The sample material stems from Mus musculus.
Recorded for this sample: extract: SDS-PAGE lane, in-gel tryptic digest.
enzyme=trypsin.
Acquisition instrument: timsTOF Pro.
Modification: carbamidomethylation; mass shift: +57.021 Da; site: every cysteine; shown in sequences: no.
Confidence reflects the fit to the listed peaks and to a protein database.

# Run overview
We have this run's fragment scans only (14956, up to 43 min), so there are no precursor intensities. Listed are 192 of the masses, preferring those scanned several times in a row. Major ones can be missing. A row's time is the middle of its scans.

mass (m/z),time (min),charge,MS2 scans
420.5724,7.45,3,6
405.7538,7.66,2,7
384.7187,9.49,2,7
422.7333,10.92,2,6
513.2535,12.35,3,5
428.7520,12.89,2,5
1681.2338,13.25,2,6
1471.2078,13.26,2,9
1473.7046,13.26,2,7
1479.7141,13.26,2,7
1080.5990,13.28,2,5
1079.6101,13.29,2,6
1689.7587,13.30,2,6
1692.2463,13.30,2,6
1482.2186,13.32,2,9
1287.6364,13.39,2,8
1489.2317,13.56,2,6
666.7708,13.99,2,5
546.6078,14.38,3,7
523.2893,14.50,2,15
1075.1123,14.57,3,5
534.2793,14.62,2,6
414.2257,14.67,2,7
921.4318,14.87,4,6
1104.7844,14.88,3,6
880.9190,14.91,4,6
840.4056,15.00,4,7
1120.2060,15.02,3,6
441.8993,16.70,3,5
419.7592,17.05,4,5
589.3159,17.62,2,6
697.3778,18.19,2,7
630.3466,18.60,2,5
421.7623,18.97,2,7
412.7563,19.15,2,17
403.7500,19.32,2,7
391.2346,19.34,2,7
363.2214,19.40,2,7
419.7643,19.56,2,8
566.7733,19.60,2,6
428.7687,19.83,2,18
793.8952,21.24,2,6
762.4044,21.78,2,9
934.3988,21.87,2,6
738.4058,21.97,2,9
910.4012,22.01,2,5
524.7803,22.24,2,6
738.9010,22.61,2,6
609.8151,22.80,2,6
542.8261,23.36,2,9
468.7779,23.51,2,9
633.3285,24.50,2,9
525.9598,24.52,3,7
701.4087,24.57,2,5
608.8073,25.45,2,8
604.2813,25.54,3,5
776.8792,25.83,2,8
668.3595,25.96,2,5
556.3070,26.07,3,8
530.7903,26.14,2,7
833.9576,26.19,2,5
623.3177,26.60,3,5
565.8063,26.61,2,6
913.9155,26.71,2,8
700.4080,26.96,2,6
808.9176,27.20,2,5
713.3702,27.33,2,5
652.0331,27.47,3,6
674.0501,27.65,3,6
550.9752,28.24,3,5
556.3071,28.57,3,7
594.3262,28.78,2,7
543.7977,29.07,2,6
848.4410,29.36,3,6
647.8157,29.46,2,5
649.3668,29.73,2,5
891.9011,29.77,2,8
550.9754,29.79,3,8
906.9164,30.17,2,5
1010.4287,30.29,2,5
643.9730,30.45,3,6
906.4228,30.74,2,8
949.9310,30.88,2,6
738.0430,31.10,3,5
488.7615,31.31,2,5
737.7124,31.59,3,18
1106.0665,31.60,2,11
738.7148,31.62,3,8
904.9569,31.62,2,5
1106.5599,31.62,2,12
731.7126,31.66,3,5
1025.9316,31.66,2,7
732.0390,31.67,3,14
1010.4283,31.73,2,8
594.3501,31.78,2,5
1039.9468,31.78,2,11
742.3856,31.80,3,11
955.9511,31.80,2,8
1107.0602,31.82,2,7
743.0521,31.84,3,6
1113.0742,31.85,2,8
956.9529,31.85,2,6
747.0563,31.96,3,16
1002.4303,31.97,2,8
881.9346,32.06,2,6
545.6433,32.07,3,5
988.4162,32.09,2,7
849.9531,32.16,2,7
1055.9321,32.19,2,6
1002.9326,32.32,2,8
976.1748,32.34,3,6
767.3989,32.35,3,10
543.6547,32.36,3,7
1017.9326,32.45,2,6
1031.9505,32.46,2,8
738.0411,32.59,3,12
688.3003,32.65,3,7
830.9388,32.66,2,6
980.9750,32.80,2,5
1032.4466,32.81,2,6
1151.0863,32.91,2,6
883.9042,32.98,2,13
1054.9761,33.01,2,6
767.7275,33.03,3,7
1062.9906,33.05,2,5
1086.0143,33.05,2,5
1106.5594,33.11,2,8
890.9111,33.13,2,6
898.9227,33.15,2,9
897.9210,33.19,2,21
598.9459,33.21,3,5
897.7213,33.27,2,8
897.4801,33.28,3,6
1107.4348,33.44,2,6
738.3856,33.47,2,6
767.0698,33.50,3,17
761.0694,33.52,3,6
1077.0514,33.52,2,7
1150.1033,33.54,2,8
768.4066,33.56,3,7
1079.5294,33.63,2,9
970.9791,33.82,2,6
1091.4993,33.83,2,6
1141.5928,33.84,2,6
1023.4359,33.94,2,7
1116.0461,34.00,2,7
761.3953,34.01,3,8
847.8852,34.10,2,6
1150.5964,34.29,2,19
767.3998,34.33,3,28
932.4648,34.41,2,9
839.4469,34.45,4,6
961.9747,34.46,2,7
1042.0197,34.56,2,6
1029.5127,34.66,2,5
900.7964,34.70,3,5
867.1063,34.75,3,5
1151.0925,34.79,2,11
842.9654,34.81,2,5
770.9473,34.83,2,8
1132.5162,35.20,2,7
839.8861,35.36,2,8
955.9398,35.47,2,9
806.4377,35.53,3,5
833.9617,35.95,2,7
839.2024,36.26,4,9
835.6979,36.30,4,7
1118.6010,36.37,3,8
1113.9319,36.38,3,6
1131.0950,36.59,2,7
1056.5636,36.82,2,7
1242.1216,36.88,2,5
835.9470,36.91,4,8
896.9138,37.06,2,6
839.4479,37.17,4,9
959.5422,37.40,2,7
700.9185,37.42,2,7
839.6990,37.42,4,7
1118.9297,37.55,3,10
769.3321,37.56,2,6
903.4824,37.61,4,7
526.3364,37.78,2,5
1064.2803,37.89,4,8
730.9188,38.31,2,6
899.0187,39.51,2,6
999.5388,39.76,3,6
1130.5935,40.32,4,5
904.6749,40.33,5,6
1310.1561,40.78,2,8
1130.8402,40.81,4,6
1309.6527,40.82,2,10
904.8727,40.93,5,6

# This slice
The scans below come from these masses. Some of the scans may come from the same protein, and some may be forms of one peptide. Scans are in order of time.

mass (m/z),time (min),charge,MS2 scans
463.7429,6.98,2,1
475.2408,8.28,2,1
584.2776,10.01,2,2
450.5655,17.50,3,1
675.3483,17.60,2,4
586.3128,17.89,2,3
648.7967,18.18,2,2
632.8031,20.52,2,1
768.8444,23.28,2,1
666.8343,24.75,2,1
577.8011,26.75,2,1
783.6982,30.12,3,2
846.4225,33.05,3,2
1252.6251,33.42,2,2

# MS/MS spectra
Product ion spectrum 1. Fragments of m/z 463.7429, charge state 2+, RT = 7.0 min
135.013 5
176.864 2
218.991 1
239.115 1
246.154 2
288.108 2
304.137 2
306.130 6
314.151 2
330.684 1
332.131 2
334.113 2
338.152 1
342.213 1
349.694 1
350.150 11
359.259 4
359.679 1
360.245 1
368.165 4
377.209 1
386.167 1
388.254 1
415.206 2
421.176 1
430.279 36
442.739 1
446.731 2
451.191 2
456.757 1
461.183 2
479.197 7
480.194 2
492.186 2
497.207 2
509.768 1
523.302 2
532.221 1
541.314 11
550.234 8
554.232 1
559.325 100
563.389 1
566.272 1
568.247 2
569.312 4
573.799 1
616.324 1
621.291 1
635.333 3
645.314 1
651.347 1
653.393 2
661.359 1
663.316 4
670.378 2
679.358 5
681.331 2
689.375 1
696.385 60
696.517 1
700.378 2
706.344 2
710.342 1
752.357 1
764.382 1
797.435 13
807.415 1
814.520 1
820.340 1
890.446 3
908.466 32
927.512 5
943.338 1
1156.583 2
Peptide call: ETHEALAR (confidence 0.99)
Labelled peaks: 246.154 y(2) | 430.279 y(4) | 559.325 y(5) | 696.385 y(6) | 797.435 y(7) | 368.165 b(3) | 497.207 b(4) | 568.247 b(5) | 681.331 b(6) | 752.357 b(7) | 342.213 y(3)-NH3 | 541.314 y(5)-H2O | 679.358 y(6)-NH3 | 350.150 b(3)-H2O | 479.197 b(4)-H2O | 550.234 b(5)-H2O | 663.316 b(6)-H2O | 239.115 int(TH) | 338.152 int(HEA)

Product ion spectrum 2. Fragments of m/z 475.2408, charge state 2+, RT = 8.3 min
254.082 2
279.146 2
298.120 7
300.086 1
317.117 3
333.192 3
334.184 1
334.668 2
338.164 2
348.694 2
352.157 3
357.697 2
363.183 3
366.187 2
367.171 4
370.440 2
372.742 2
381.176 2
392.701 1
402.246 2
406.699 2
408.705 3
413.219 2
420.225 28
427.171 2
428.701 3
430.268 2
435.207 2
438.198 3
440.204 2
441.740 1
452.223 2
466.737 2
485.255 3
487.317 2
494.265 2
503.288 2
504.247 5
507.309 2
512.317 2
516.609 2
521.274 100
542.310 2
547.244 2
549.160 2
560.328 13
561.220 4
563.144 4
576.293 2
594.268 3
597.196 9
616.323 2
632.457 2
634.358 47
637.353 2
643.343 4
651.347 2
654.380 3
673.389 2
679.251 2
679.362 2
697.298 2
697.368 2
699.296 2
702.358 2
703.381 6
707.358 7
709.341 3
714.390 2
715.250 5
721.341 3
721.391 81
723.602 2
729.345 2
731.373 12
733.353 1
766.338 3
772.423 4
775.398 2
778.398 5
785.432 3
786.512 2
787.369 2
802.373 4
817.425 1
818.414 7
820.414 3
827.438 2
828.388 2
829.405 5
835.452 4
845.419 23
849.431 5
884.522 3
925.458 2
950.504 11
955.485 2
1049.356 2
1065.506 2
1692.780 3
Peptide call: NNSITSSAR (confidence 0.99)
Labelled peaks: 333.192 y(3) | 420.225 y(4) | 521.274 y(5) | 634.358 y(6) | 721.391 y(7) | 504.247 y(5)-NH3 | 703.381 y(7)-H2O | 817.425 y(8)-H2O | 818.414 y(8)-NH3 | 298.120 b(3)-H2O

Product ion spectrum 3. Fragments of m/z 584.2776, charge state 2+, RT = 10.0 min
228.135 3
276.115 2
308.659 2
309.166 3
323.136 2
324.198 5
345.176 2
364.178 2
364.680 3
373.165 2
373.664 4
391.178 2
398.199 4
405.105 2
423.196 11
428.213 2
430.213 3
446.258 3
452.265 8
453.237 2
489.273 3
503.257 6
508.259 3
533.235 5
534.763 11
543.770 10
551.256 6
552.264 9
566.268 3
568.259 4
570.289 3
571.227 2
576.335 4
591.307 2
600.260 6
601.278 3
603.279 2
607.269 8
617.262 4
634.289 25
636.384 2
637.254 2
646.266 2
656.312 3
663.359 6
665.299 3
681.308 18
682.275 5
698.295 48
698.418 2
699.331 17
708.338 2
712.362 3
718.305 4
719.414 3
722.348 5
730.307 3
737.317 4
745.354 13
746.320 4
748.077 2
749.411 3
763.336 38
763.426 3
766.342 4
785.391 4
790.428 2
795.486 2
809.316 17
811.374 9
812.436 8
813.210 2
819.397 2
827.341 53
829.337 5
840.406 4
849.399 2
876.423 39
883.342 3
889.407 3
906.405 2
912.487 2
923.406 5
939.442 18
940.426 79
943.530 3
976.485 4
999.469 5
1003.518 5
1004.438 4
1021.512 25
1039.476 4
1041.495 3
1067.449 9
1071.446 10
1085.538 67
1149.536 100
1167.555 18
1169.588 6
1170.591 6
Peptide call: QVLEM[Oxidation]QM[Oxidation]EK (confidence 0.99)
Labelled peaks: 423.196 y(3) | 551.256 y(4) | 698.295 y(5) | 827.341 y(6) | 940.426 y(7) | 1039.476 y(8) | 228.135 b(2) | 745.354 b(6) | 533.235 y(4)-H2O | 763.336 y(6)-CH4SO | 809.316 y(6)-H2O | 876.423 y(7)-CH4SO | 923.406 y(7)-NH3 | 324.198 b(3)-NH3 | 453.237 b(4)-NH3 | 1004.438 b(8)-NH3 | 1167.555 parent

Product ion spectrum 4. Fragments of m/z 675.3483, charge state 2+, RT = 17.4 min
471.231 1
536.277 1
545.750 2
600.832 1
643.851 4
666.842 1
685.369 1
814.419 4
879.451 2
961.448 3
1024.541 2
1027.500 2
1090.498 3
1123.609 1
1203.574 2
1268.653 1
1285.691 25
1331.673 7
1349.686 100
Peptide call: QRADTLEM[Oxidation]ELK (confidence 0.90)
Labelled peaks: 536.277 y(4) | 879.451 y(7) | 471.231 b(4) | 685.369 b(6) | 814.419 b(7) | 961.448 b(8) | 1090.498 b(9) | 545.750 b(9)(2+) | 1203.574 b(10) | 666.842 parent-NH3(2+) | 1349.686 parent

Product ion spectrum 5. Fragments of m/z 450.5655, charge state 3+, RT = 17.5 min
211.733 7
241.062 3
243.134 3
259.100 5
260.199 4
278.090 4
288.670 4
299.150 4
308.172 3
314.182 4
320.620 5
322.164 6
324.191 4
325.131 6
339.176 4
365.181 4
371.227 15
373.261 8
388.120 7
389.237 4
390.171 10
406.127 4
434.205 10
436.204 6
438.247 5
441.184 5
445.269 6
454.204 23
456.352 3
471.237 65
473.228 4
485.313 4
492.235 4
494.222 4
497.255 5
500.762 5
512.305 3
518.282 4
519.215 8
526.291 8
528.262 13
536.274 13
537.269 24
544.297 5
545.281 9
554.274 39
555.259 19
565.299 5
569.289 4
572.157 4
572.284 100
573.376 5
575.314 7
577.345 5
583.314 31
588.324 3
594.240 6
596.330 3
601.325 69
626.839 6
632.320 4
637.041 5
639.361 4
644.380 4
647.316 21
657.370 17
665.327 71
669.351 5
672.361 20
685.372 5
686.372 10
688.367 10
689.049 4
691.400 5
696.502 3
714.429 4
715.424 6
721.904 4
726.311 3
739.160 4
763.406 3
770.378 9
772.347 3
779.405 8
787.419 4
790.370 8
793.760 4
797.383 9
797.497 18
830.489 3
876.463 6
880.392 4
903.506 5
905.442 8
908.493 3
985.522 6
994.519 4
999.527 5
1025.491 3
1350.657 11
The same neutral mass as scan 4, at another charge and at about the same time. The peaks in common include scan 4's b(4), b(6) and y(4).
Peptide call: QRADTLEM[Oxidation]ELK (confidence 0.99)
Labelled peaks: 260.199 y(2) | 389.237 y(3) | 536.274 y(4) | 665.327 y(5) | 471.237 b(4) | 572.284 b(5) | 685.372 b(6) | 371.227 y(3)-H2O | 601.325 y(5)-CH4SO | 647.316 y(5)-H2O | 339.176 b(3)-NH3 | 454.204 b(4)-NH3 | 554.274 b(5)-H2O | 555.259 b(5)-NH3 | 797.383 b(7)-NH3 | 657.370 a(6) | 390.171 int(LEM[Oxidation]) | 519.215 int(LEM[Oxidation]E)

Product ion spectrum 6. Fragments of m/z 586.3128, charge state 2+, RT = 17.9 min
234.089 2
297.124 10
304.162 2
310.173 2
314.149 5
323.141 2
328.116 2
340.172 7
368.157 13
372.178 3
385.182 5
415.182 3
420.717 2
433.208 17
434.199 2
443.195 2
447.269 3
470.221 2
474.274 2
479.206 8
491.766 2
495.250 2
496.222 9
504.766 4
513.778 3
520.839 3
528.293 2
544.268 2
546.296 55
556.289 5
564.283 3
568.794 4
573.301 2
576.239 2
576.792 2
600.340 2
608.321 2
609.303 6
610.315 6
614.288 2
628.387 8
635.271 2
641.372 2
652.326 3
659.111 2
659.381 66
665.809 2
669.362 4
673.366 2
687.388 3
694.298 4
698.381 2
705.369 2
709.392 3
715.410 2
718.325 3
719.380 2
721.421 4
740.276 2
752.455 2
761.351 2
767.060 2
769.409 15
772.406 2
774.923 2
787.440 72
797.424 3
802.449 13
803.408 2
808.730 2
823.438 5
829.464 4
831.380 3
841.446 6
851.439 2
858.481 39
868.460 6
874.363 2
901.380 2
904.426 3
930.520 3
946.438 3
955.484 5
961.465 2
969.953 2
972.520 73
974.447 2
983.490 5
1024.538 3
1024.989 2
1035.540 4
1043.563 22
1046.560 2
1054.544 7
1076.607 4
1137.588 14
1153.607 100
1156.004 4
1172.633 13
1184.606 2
Peptide call: QANAQLLEER (confidence 0.99)
Labelled peaks: 304.162 y(2) | 433.208 y(3) | 546.296 y(4) | 659.381 y(5) | 787.440 y(6) | 858.481 y(7) | 972.520 y(8) | 1043.563 y(9) | 314.149 b(3) | 385.182 b(4) | 868.460 b(8) | 528.293 y(4)-H2O | 641.372 y(5)-H2O | 841.446 y(7)-NH3 | 955.484 y(8)-NH3 | 513.778 y(9)-NH3(2+) | 297.124 b(3)-NH3 | 368.157 b(4)-NH3 | 496.222 b(5)-NH3 | 608.321 b(6)-H2O | 609.303 b(6)-NH3 | 851.439 b(8)-NH3 | 372.178 int(LEE)

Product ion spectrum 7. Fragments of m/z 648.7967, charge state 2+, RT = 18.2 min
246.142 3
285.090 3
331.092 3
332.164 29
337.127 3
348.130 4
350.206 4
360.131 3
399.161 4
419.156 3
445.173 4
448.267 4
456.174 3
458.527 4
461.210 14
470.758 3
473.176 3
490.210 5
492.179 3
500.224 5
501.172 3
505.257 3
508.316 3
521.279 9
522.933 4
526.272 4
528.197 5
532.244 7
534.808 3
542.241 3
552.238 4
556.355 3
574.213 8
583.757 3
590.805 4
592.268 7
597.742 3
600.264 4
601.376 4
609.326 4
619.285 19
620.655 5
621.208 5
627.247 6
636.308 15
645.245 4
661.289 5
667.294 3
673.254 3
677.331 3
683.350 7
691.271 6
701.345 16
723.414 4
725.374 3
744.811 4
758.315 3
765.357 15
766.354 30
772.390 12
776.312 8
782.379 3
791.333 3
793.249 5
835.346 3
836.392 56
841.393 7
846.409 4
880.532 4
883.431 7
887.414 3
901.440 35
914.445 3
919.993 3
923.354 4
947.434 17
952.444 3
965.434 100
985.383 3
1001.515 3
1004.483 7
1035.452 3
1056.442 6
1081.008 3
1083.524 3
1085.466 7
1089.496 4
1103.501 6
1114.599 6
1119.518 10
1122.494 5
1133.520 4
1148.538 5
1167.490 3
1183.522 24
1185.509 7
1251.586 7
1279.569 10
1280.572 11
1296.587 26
Peptide call: LW[Dioxidation]EAEDM[Oxidation]VQK (confidence 0.90)
Labelled peaks: 521.279 y(4) | 636.308 y(5) | 765.357 y(6) | 836.392 y(7) | 965.434 y(8) | 1183.522 y(9) | 332.164 b(2) | 461.210 b(3) | 532.244 b(4) | 661.289 b(5) | 776.312 b(6) | 923.354 b(7) | 619.285 y(5)-NH3 | 772.390 y(7)-CH4SO | 901.440 y(8)-CH4SO | 947.434 y(8)-H2O | 758.315 b(6)-H2O | 1296.587 parent

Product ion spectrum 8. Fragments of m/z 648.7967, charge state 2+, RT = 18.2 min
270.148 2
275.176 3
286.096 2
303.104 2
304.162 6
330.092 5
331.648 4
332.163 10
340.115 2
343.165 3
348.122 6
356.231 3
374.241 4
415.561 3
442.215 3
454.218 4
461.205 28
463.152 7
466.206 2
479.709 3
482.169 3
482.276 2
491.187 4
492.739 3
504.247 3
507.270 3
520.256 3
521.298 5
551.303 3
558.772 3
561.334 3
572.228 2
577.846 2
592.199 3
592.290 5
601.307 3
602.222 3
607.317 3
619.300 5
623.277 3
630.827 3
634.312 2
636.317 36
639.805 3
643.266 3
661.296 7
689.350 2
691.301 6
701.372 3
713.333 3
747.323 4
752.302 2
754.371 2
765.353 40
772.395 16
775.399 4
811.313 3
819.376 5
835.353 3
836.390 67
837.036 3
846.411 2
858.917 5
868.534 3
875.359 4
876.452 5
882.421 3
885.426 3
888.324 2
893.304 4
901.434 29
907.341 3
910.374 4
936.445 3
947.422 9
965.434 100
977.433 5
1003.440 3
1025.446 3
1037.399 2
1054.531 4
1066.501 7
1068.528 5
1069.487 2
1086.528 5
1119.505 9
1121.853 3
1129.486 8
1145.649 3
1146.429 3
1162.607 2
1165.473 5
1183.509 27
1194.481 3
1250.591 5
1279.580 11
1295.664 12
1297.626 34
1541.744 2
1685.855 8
The same precursor as scan 7 and at about the same time. The peaks in common include scan 7's b(2), b(3), b(5), y(5), y(6), y(7), y(8) and y(9).
Peptide call: LW[Dioxidation]EAEDM[Oxidation]VQK (confidence 0.90)
Labelled peaks: 275.176 y(2) | 374.241 y(3) | 636.317 y(5) | 765.353 y(6) | 836.390 y(7) | 965.434 y(8) | 1183.509 y(9) | 332.163 b(2) | 461.205 b(3) | 661.296 b(5) | 356.231 y(3)-H2O | 504.247 y(4)-NH3 | 772.395 y(7)-CH4SO | 819.376 y(7)-NH3 | 901.434 y(8)-CH4SO | 947.422 y(8)-H2O | 1119.505 y(9)-CH4SO | 639.805 parent-H2O(2+) | 348.122 int(W[Dioxidation]E) | 463.152 int(AEDM[Oxidation]) | 491.187 int(EDM[Oxidation]V)

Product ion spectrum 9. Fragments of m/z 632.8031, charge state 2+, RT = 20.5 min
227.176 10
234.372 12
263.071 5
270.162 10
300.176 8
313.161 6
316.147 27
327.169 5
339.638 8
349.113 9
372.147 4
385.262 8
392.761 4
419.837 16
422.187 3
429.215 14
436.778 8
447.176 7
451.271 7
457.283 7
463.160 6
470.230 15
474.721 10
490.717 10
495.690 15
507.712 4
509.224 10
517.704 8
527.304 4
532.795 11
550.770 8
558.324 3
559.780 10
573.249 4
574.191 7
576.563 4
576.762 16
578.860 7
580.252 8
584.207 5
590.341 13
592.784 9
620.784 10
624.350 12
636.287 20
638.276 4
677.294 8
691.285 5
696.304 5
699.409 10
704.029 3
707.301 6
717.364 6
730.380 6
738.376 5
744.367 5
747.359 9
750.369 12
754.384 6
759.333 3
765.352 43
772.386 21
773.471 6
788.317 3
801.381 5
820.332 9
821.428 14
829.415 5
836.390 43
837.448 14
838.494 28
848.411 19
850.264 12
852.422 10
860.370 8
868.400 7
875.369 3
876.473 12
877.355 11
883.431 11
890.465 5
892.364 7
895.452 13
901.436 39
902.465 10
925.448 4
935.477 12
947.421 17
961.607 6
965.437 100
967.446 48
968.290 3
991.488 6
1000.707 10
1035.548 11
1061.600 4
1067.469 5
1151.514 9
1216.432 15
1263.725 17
Against scan 7, this peptide measures about 31.99 Da lighter. Shared peaks include that scan's y(6), y(7) and y(8). Shifted by that mass: that scan's b(2) to 300.176, b(3) to 429.215, y(9) to 1151.514.
Peptide call: LWEAEDM[Oxidation]VQK (confidence 0.90)
Labelled peaks: 765.352 y(6) | 836.390 y(7) | 965.437 y(8) | 1151.514 y(9) | 300.176 b(2) | 429.215 b(3) | 457.283 y(4)-CH4SO | 772.386 y(7)-CH4SO | 901.436 y(8)-CH4SO | 947.421 y(8)-H2O

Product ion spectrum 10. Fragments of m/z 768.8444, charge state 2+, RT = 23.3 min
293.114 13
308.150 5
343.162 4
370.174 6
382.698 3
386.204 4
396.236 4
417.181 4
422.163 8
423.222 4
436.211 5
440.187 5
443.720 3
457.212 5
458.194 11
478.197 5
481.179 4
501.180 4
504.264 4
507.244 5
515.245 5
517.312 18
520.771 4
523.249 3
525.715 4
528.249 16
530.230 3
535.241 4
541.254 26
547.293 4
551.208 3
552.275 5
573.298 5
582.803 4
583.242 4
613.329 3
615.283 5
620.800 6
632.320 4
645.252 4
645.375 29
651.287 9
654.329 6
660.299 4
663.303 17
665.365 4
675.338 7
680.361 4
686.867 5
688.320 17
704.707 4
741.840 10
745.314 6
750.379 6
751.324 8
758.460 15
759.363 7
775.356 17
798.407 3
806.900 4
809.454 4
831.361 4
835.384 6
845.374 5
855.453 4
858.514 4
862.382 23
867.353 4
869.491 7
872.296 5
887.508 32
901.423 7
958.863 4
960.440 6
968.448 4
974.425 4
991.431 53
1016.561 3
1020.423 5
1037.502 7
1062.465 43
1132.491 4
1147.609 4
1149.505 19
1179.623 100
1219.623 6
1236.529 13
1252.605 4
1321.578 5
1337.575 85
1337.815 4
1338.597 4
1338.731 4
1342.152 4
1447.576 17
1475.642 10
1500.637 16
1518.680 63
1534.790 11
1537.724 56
Peptide call: AQTSSAESSFSFCK (confidence 0.99)
Labelled peaks: 541.254 y(4) | 688.320 y(5) | 775.356 y(6) | 862.382 y(7) | 991.431 y(8) | 1062.465 y(9) | 1149.505 y(10) | 1236.529 y(11) | 1337.575 y(12) | 523.249 y(4)-H2O | 845.374 y(7)-NH3 | 1132.491 y(10)-NH3 | 660.299 y(12)-H2O(2+) | 370.174 b(4)-H2O | 457.212 b(5)-H2O | 458.194 b(5)-NH3 | 528.249 b(6)-H2O | 745.314 b(8)-NH3 | 831.361 b(9)-H2O

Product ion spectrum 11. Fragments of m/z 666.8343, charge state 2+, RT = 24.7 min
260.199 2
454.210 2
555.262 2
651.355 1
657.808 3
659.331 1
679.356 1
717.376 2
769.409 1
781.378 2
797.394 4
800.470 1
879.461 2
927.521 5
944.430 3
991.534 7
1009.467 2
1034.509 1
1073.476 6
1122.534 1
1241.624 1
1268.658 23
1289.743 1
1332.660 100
Against scan 5, this peptide measures about 17.02 Da lighter. Recurring here: that scan's y(2). Shifted by that mass: scan 5's b(4) to 454.210, b(5) to 555.262.
Peptide call: [Gln->pyro-Glu]-QRADTLEM[Oxidation]ELK (confidence 0.90)
Labelled peaks: 260.199 y(2) | 879.461 y(7) | 454.210 b(4) | 555.262 b(5) | 797.394 b(7) | 944.430 b(8) | 1073.476 b(9) | 1332.660 parent

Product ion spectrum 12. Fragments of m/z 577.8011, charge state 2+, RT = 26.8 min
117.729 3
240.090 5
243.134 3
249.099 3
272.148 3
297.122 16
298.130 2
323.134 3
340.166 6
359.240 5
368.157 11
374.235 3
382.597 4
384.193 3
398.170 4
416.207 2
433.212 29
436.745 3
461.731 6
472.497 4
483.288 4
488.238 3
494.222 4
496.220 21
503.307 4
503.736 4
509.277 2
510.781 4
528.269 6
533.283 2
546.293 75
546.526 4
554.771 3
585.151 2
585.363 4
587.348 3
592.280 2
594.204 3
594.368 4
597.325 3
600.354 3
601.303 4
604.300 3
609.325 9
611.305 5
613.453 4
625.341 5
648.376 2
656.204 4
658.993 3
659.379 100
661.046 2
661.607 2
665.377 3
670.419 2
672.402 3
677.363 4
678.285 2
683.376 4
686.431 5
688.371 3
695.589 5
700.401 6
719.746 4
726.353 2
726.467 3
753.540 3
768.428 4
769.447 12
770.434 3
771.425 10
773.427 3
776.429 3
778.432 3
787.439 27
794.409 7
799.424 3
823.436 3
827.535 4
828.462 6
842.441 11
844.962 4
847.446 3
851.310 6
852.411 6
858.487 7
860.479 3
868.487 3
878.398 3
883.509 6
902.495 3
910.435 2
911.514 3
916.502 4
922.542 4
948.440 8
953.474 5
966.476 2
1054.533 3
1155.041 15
Compared with scan 6, the neutral mass is about 17.02 Da lighter. Recurring here: that scan's y(3), y(4), y(5) and y(6). Shifted by that mass: that scan's b(3) to 297.122, b(4) to 368.157.
Peptide call: [Gln->pyro-Glu]-QANAQLLEER (confidence 0.95)
Labelled peaks: 433.212 y(3) | 546.293 y(4) | 659.379 y(5) | 787.439 y(6) | 297.122 b(3) | 368.157 b(4) | 496.220 b(5) | 592.280 b(6)-NH3 | 340.166 a(4) | 243.134 int(LE)

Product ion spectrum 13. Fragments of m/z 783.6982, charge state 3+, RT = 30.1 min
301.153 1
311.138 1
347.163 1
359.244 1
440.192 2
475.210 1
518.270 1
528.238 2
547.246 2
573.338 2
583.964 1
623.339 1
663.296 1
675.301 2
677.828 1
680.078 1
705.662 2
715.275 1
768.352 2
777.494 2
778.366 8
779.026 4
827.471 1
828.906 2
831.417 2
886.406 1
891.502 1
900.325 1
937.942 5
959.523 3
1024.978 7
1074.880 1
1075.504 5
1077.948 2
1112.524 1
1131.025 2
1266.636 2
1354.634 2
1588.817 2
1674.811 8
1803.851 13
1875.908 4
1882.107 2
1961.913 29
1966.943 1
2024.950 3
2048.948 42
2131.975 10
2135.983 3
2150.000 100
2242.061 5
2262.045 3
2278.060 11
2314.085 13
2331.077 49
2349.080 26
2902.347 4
Compared with scan 10, this peptide measures about 812.40 Da heavier. Moved by the same mass: that scan's y(7) to 1674.811 (y(14) here), y(8) to 1803.851 (y(15) here), y(10) to 1961.913 (y(17) here), y(11) to 2048.948 (y(18) here), y(12) to 2150.000 (y(19) here).
Peptide call: AQTSSAESSFSFCKEEVDALR (confidence 0.99)
Labelled peaks: 359.244 y(3) | 573.338 y(5) | 831.417 y(7) | 959.523 y(8) | 1266.636 y(10) | 1674.811 y(14) | 1803.851 y(15) | 937.942 y(16)(2+) | 1961.913 y(17) | 2048.948 y(18) | 1024.978 y(18)(2+) | 2150.000 y(19) | 1075.504 y(19)(2+) | 2278.060 y(20) | 301.153 b(3) | 675.301 b(7) | 828.906 y(14)-H2O(2+) | 2131.975 y(19)-H2O | 1131.025 y(20)-NH3(2+) | 528.238 b(6)-H2O | 2349.080 parent | 347.163 int(TSSA)

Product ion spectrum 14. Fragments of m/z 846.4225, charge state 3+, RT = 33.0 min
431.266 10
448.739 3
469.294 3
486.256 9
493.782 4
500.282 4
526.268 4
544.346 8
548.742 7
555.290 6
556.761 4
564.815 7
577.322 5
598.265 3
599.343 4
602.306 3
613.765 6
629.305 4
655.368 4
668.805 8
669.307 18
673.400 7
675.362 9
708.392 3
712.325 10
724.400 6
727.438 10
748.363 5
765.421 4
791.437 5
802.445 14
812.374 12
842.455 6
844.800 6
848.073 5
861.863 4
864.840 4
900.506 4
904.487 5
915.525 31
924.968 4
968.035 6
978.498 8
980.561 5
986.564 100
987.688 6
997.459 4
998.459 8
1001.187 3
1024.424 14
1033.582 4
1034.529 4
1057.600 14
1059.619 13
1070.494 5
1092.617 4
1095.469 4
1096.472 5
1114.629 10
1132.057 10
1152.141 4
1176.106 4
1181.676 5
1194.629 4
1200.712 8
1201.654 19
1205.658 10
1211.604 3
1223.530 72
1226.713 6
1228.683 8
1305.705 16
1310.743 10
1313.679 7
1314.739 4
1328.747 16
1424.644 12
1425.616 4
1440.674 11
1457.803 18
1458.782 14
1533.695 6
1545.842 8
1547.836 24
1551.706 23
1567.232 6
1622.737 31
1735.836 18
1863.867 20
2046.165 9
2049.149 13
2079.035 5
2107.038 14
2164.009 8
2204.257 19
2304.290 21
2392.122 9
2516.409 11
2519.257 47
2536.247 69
Peptide call: VHAHSSEM[Oxidation]EAQLSQALEELGVQK (confidence 0.98)
Labelled peaks: 431.266 y(4) | 544.346 y(5) | 673.400 y(6) | 802.445 y(7) | 915.525 y(8) | 986.564 y(9) | 493.782 y(9)(2+) | 1114.629 y(10) | 1201.654 y(11) | 1314.739 y(12) | 1024.424 b(9) | 1095.469 b(10) | 1223.530 b(11) | 668.805 b(12)(2+) | 712.325 b(13)(2+) | 1551.706 b(14) | 1622.737 b(15) | 1735.836 b(16) | 997.459 b(18)(2+) | 2107.038 b(19) | 2164.009 b(20) | 1132.057 b(21)(2+) | 655.368 y(6)-H2O | 1533.695 b(14)-H2O | 1096.472 b(10)+i

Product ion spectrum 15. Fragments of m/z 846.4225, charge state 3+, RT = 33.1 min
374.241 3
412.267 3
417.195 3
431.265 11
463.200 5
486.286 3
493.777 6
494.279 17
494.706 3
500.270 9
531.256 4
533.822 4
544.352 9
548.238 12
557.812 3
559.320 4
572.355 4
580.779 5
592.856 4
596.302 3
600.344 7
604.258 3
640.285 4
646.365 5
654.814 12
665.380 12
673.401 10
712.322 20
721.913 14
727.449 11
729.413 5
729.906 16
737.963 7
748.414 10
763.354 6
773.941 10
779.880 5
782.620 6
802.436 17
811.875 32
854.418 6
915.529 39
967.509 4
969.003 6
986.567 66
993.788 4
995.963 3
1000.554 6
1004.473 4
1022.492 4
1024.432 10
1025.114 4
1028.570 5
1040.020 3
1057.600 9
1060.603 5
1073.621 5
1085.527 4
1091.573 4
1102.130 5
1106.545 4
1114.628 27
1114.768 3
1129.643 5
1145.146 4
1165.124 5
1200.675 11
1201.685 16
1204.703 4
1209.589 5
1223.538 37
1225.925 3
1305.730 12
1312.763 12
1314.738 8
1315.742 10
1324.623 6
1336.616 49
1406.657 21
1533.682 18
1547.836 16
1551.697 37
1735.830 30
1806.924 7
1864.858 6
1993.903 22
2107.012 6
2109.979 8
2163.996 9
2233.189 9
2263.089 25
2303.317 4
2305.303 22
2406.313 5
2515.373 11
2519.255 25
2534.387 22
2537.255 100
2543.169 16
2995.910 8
Same precursor as scan 14 and at about the same time. The peaks in common include that scan's y(5), y(6), y(7), y(8), y(9), y(9)(2+), y(10) and y(12).
Peptide call: VHAHSSEM[Oxidation]EAQLSQALEELGVQK (confidence 0.98)
Labelled peaks: 374.241 y(3) | 431.265 y(4) | 544.352 y(5) | 673.401 y(6) | 802.436 y(7) | 915.529 y(8) | 986.567 y(9) | 493.777 y(9)(2+) | 1114.628 y(10) | 557.812 y(10)(2+) | 1314.738 y(12) | 721.913 y(13)(2+) | 1024.432 b(9) | 548.238 b(10)(2+) | 1223.538 b(11) | 1336.616 b(12) | 712.322 b(13)(2+) | 1551.697 b(14) | 811.875 b(15)(2+) | 1735.830 b(16) | 1864.858 b(17) | 1993.903 b(18) | 2107.012 b(19) | 2163.996 b(20) | 2263.089 b(21) | 748.414 y(14)-H2O(2+) | 1106.545 y(20)-H2O(2+) | 1533.682 b(14)-H2O | 2537.255 parent | 1315.742 y(12)+i

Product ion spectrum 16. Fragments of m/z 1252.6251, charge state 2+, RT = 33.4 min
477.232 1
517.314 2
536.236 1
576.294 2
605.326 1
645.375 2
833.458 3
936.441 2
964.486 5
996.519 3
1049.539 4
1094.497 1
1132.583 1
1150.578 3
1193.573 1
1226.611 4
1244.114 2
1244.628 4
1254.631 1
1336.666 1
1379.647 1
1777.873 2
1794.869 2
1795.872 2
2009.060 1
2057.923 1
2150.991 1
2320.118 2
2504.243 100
Peptide call: AILGSYDSELTQTEYSTQLTQR (confidence 0.90)
Labelled peaks: 517.314 y(4) | 645.375 y(5) | 833.458 y(7) | 996.519 y(8) | 1226.611 y(10) | 2320.118 y(20) | 936.441 b(9) | 1150.578 b(11) | 1336.666 y(11)-H2O | 1244.114 parent-NH3(2+) | 2504.243 parent

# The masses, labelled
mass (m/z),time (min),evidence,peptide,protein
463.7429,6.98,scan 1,ETHEALAR,Mad1l1
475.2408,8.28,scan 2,NNSITSSAR,Mad1l1
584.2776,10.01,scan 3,QVLEM[Oxidation]QM[Oxidation]EK,Mad1l1
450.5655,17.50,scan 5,QRADTLEM[Oxidation]ELK,Mad1l1
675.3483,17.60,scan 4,QRADTLEM[Oxidation]ELK,Mad1l1
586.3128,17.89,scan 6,QANAQLLEER,Mad1l1
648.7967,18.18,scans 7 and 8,LW[Dioxidation]EAEDM[Oxidation]VQK,Mad1l1
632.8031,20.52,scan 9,LWEAEDM[Oxidation]VQK,Mad1l1
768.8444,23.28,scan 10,AQTSSAESSFSFCK,Mad1l1
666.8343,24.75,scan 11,[Gln->pyro-Glu]-QRADTLEM[Oxidation]ELK,Mad1l1
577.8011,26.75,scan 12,[Gln->pyro-Glu]-QANAQLLEER,Mad1l1
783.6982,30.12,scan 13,AQTSSAESSFSFCKEEVDALR,Mad1l1
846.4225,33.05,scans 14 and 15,VHAHSSEM[Oxidation]EAQLSQALEELGVQK,Mad1l1
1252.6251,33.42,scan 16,AILGSYDSELTQTEYSTQLTQR,Mad1l1

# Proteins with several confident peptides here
- Scans 1, 2, 3, 4, 5, 6, 7, 8, 9, 10, 11, 12, 13, 14, 15 and 16: 10 peptides of Mitotic spindle assembly checkpoint protein MAD1 (Mad1l1, Q9WTX8). These scans cover residues 352-360, 375-384, 388-395, 413-478, 482-502 and 520-528 of its 717 residues.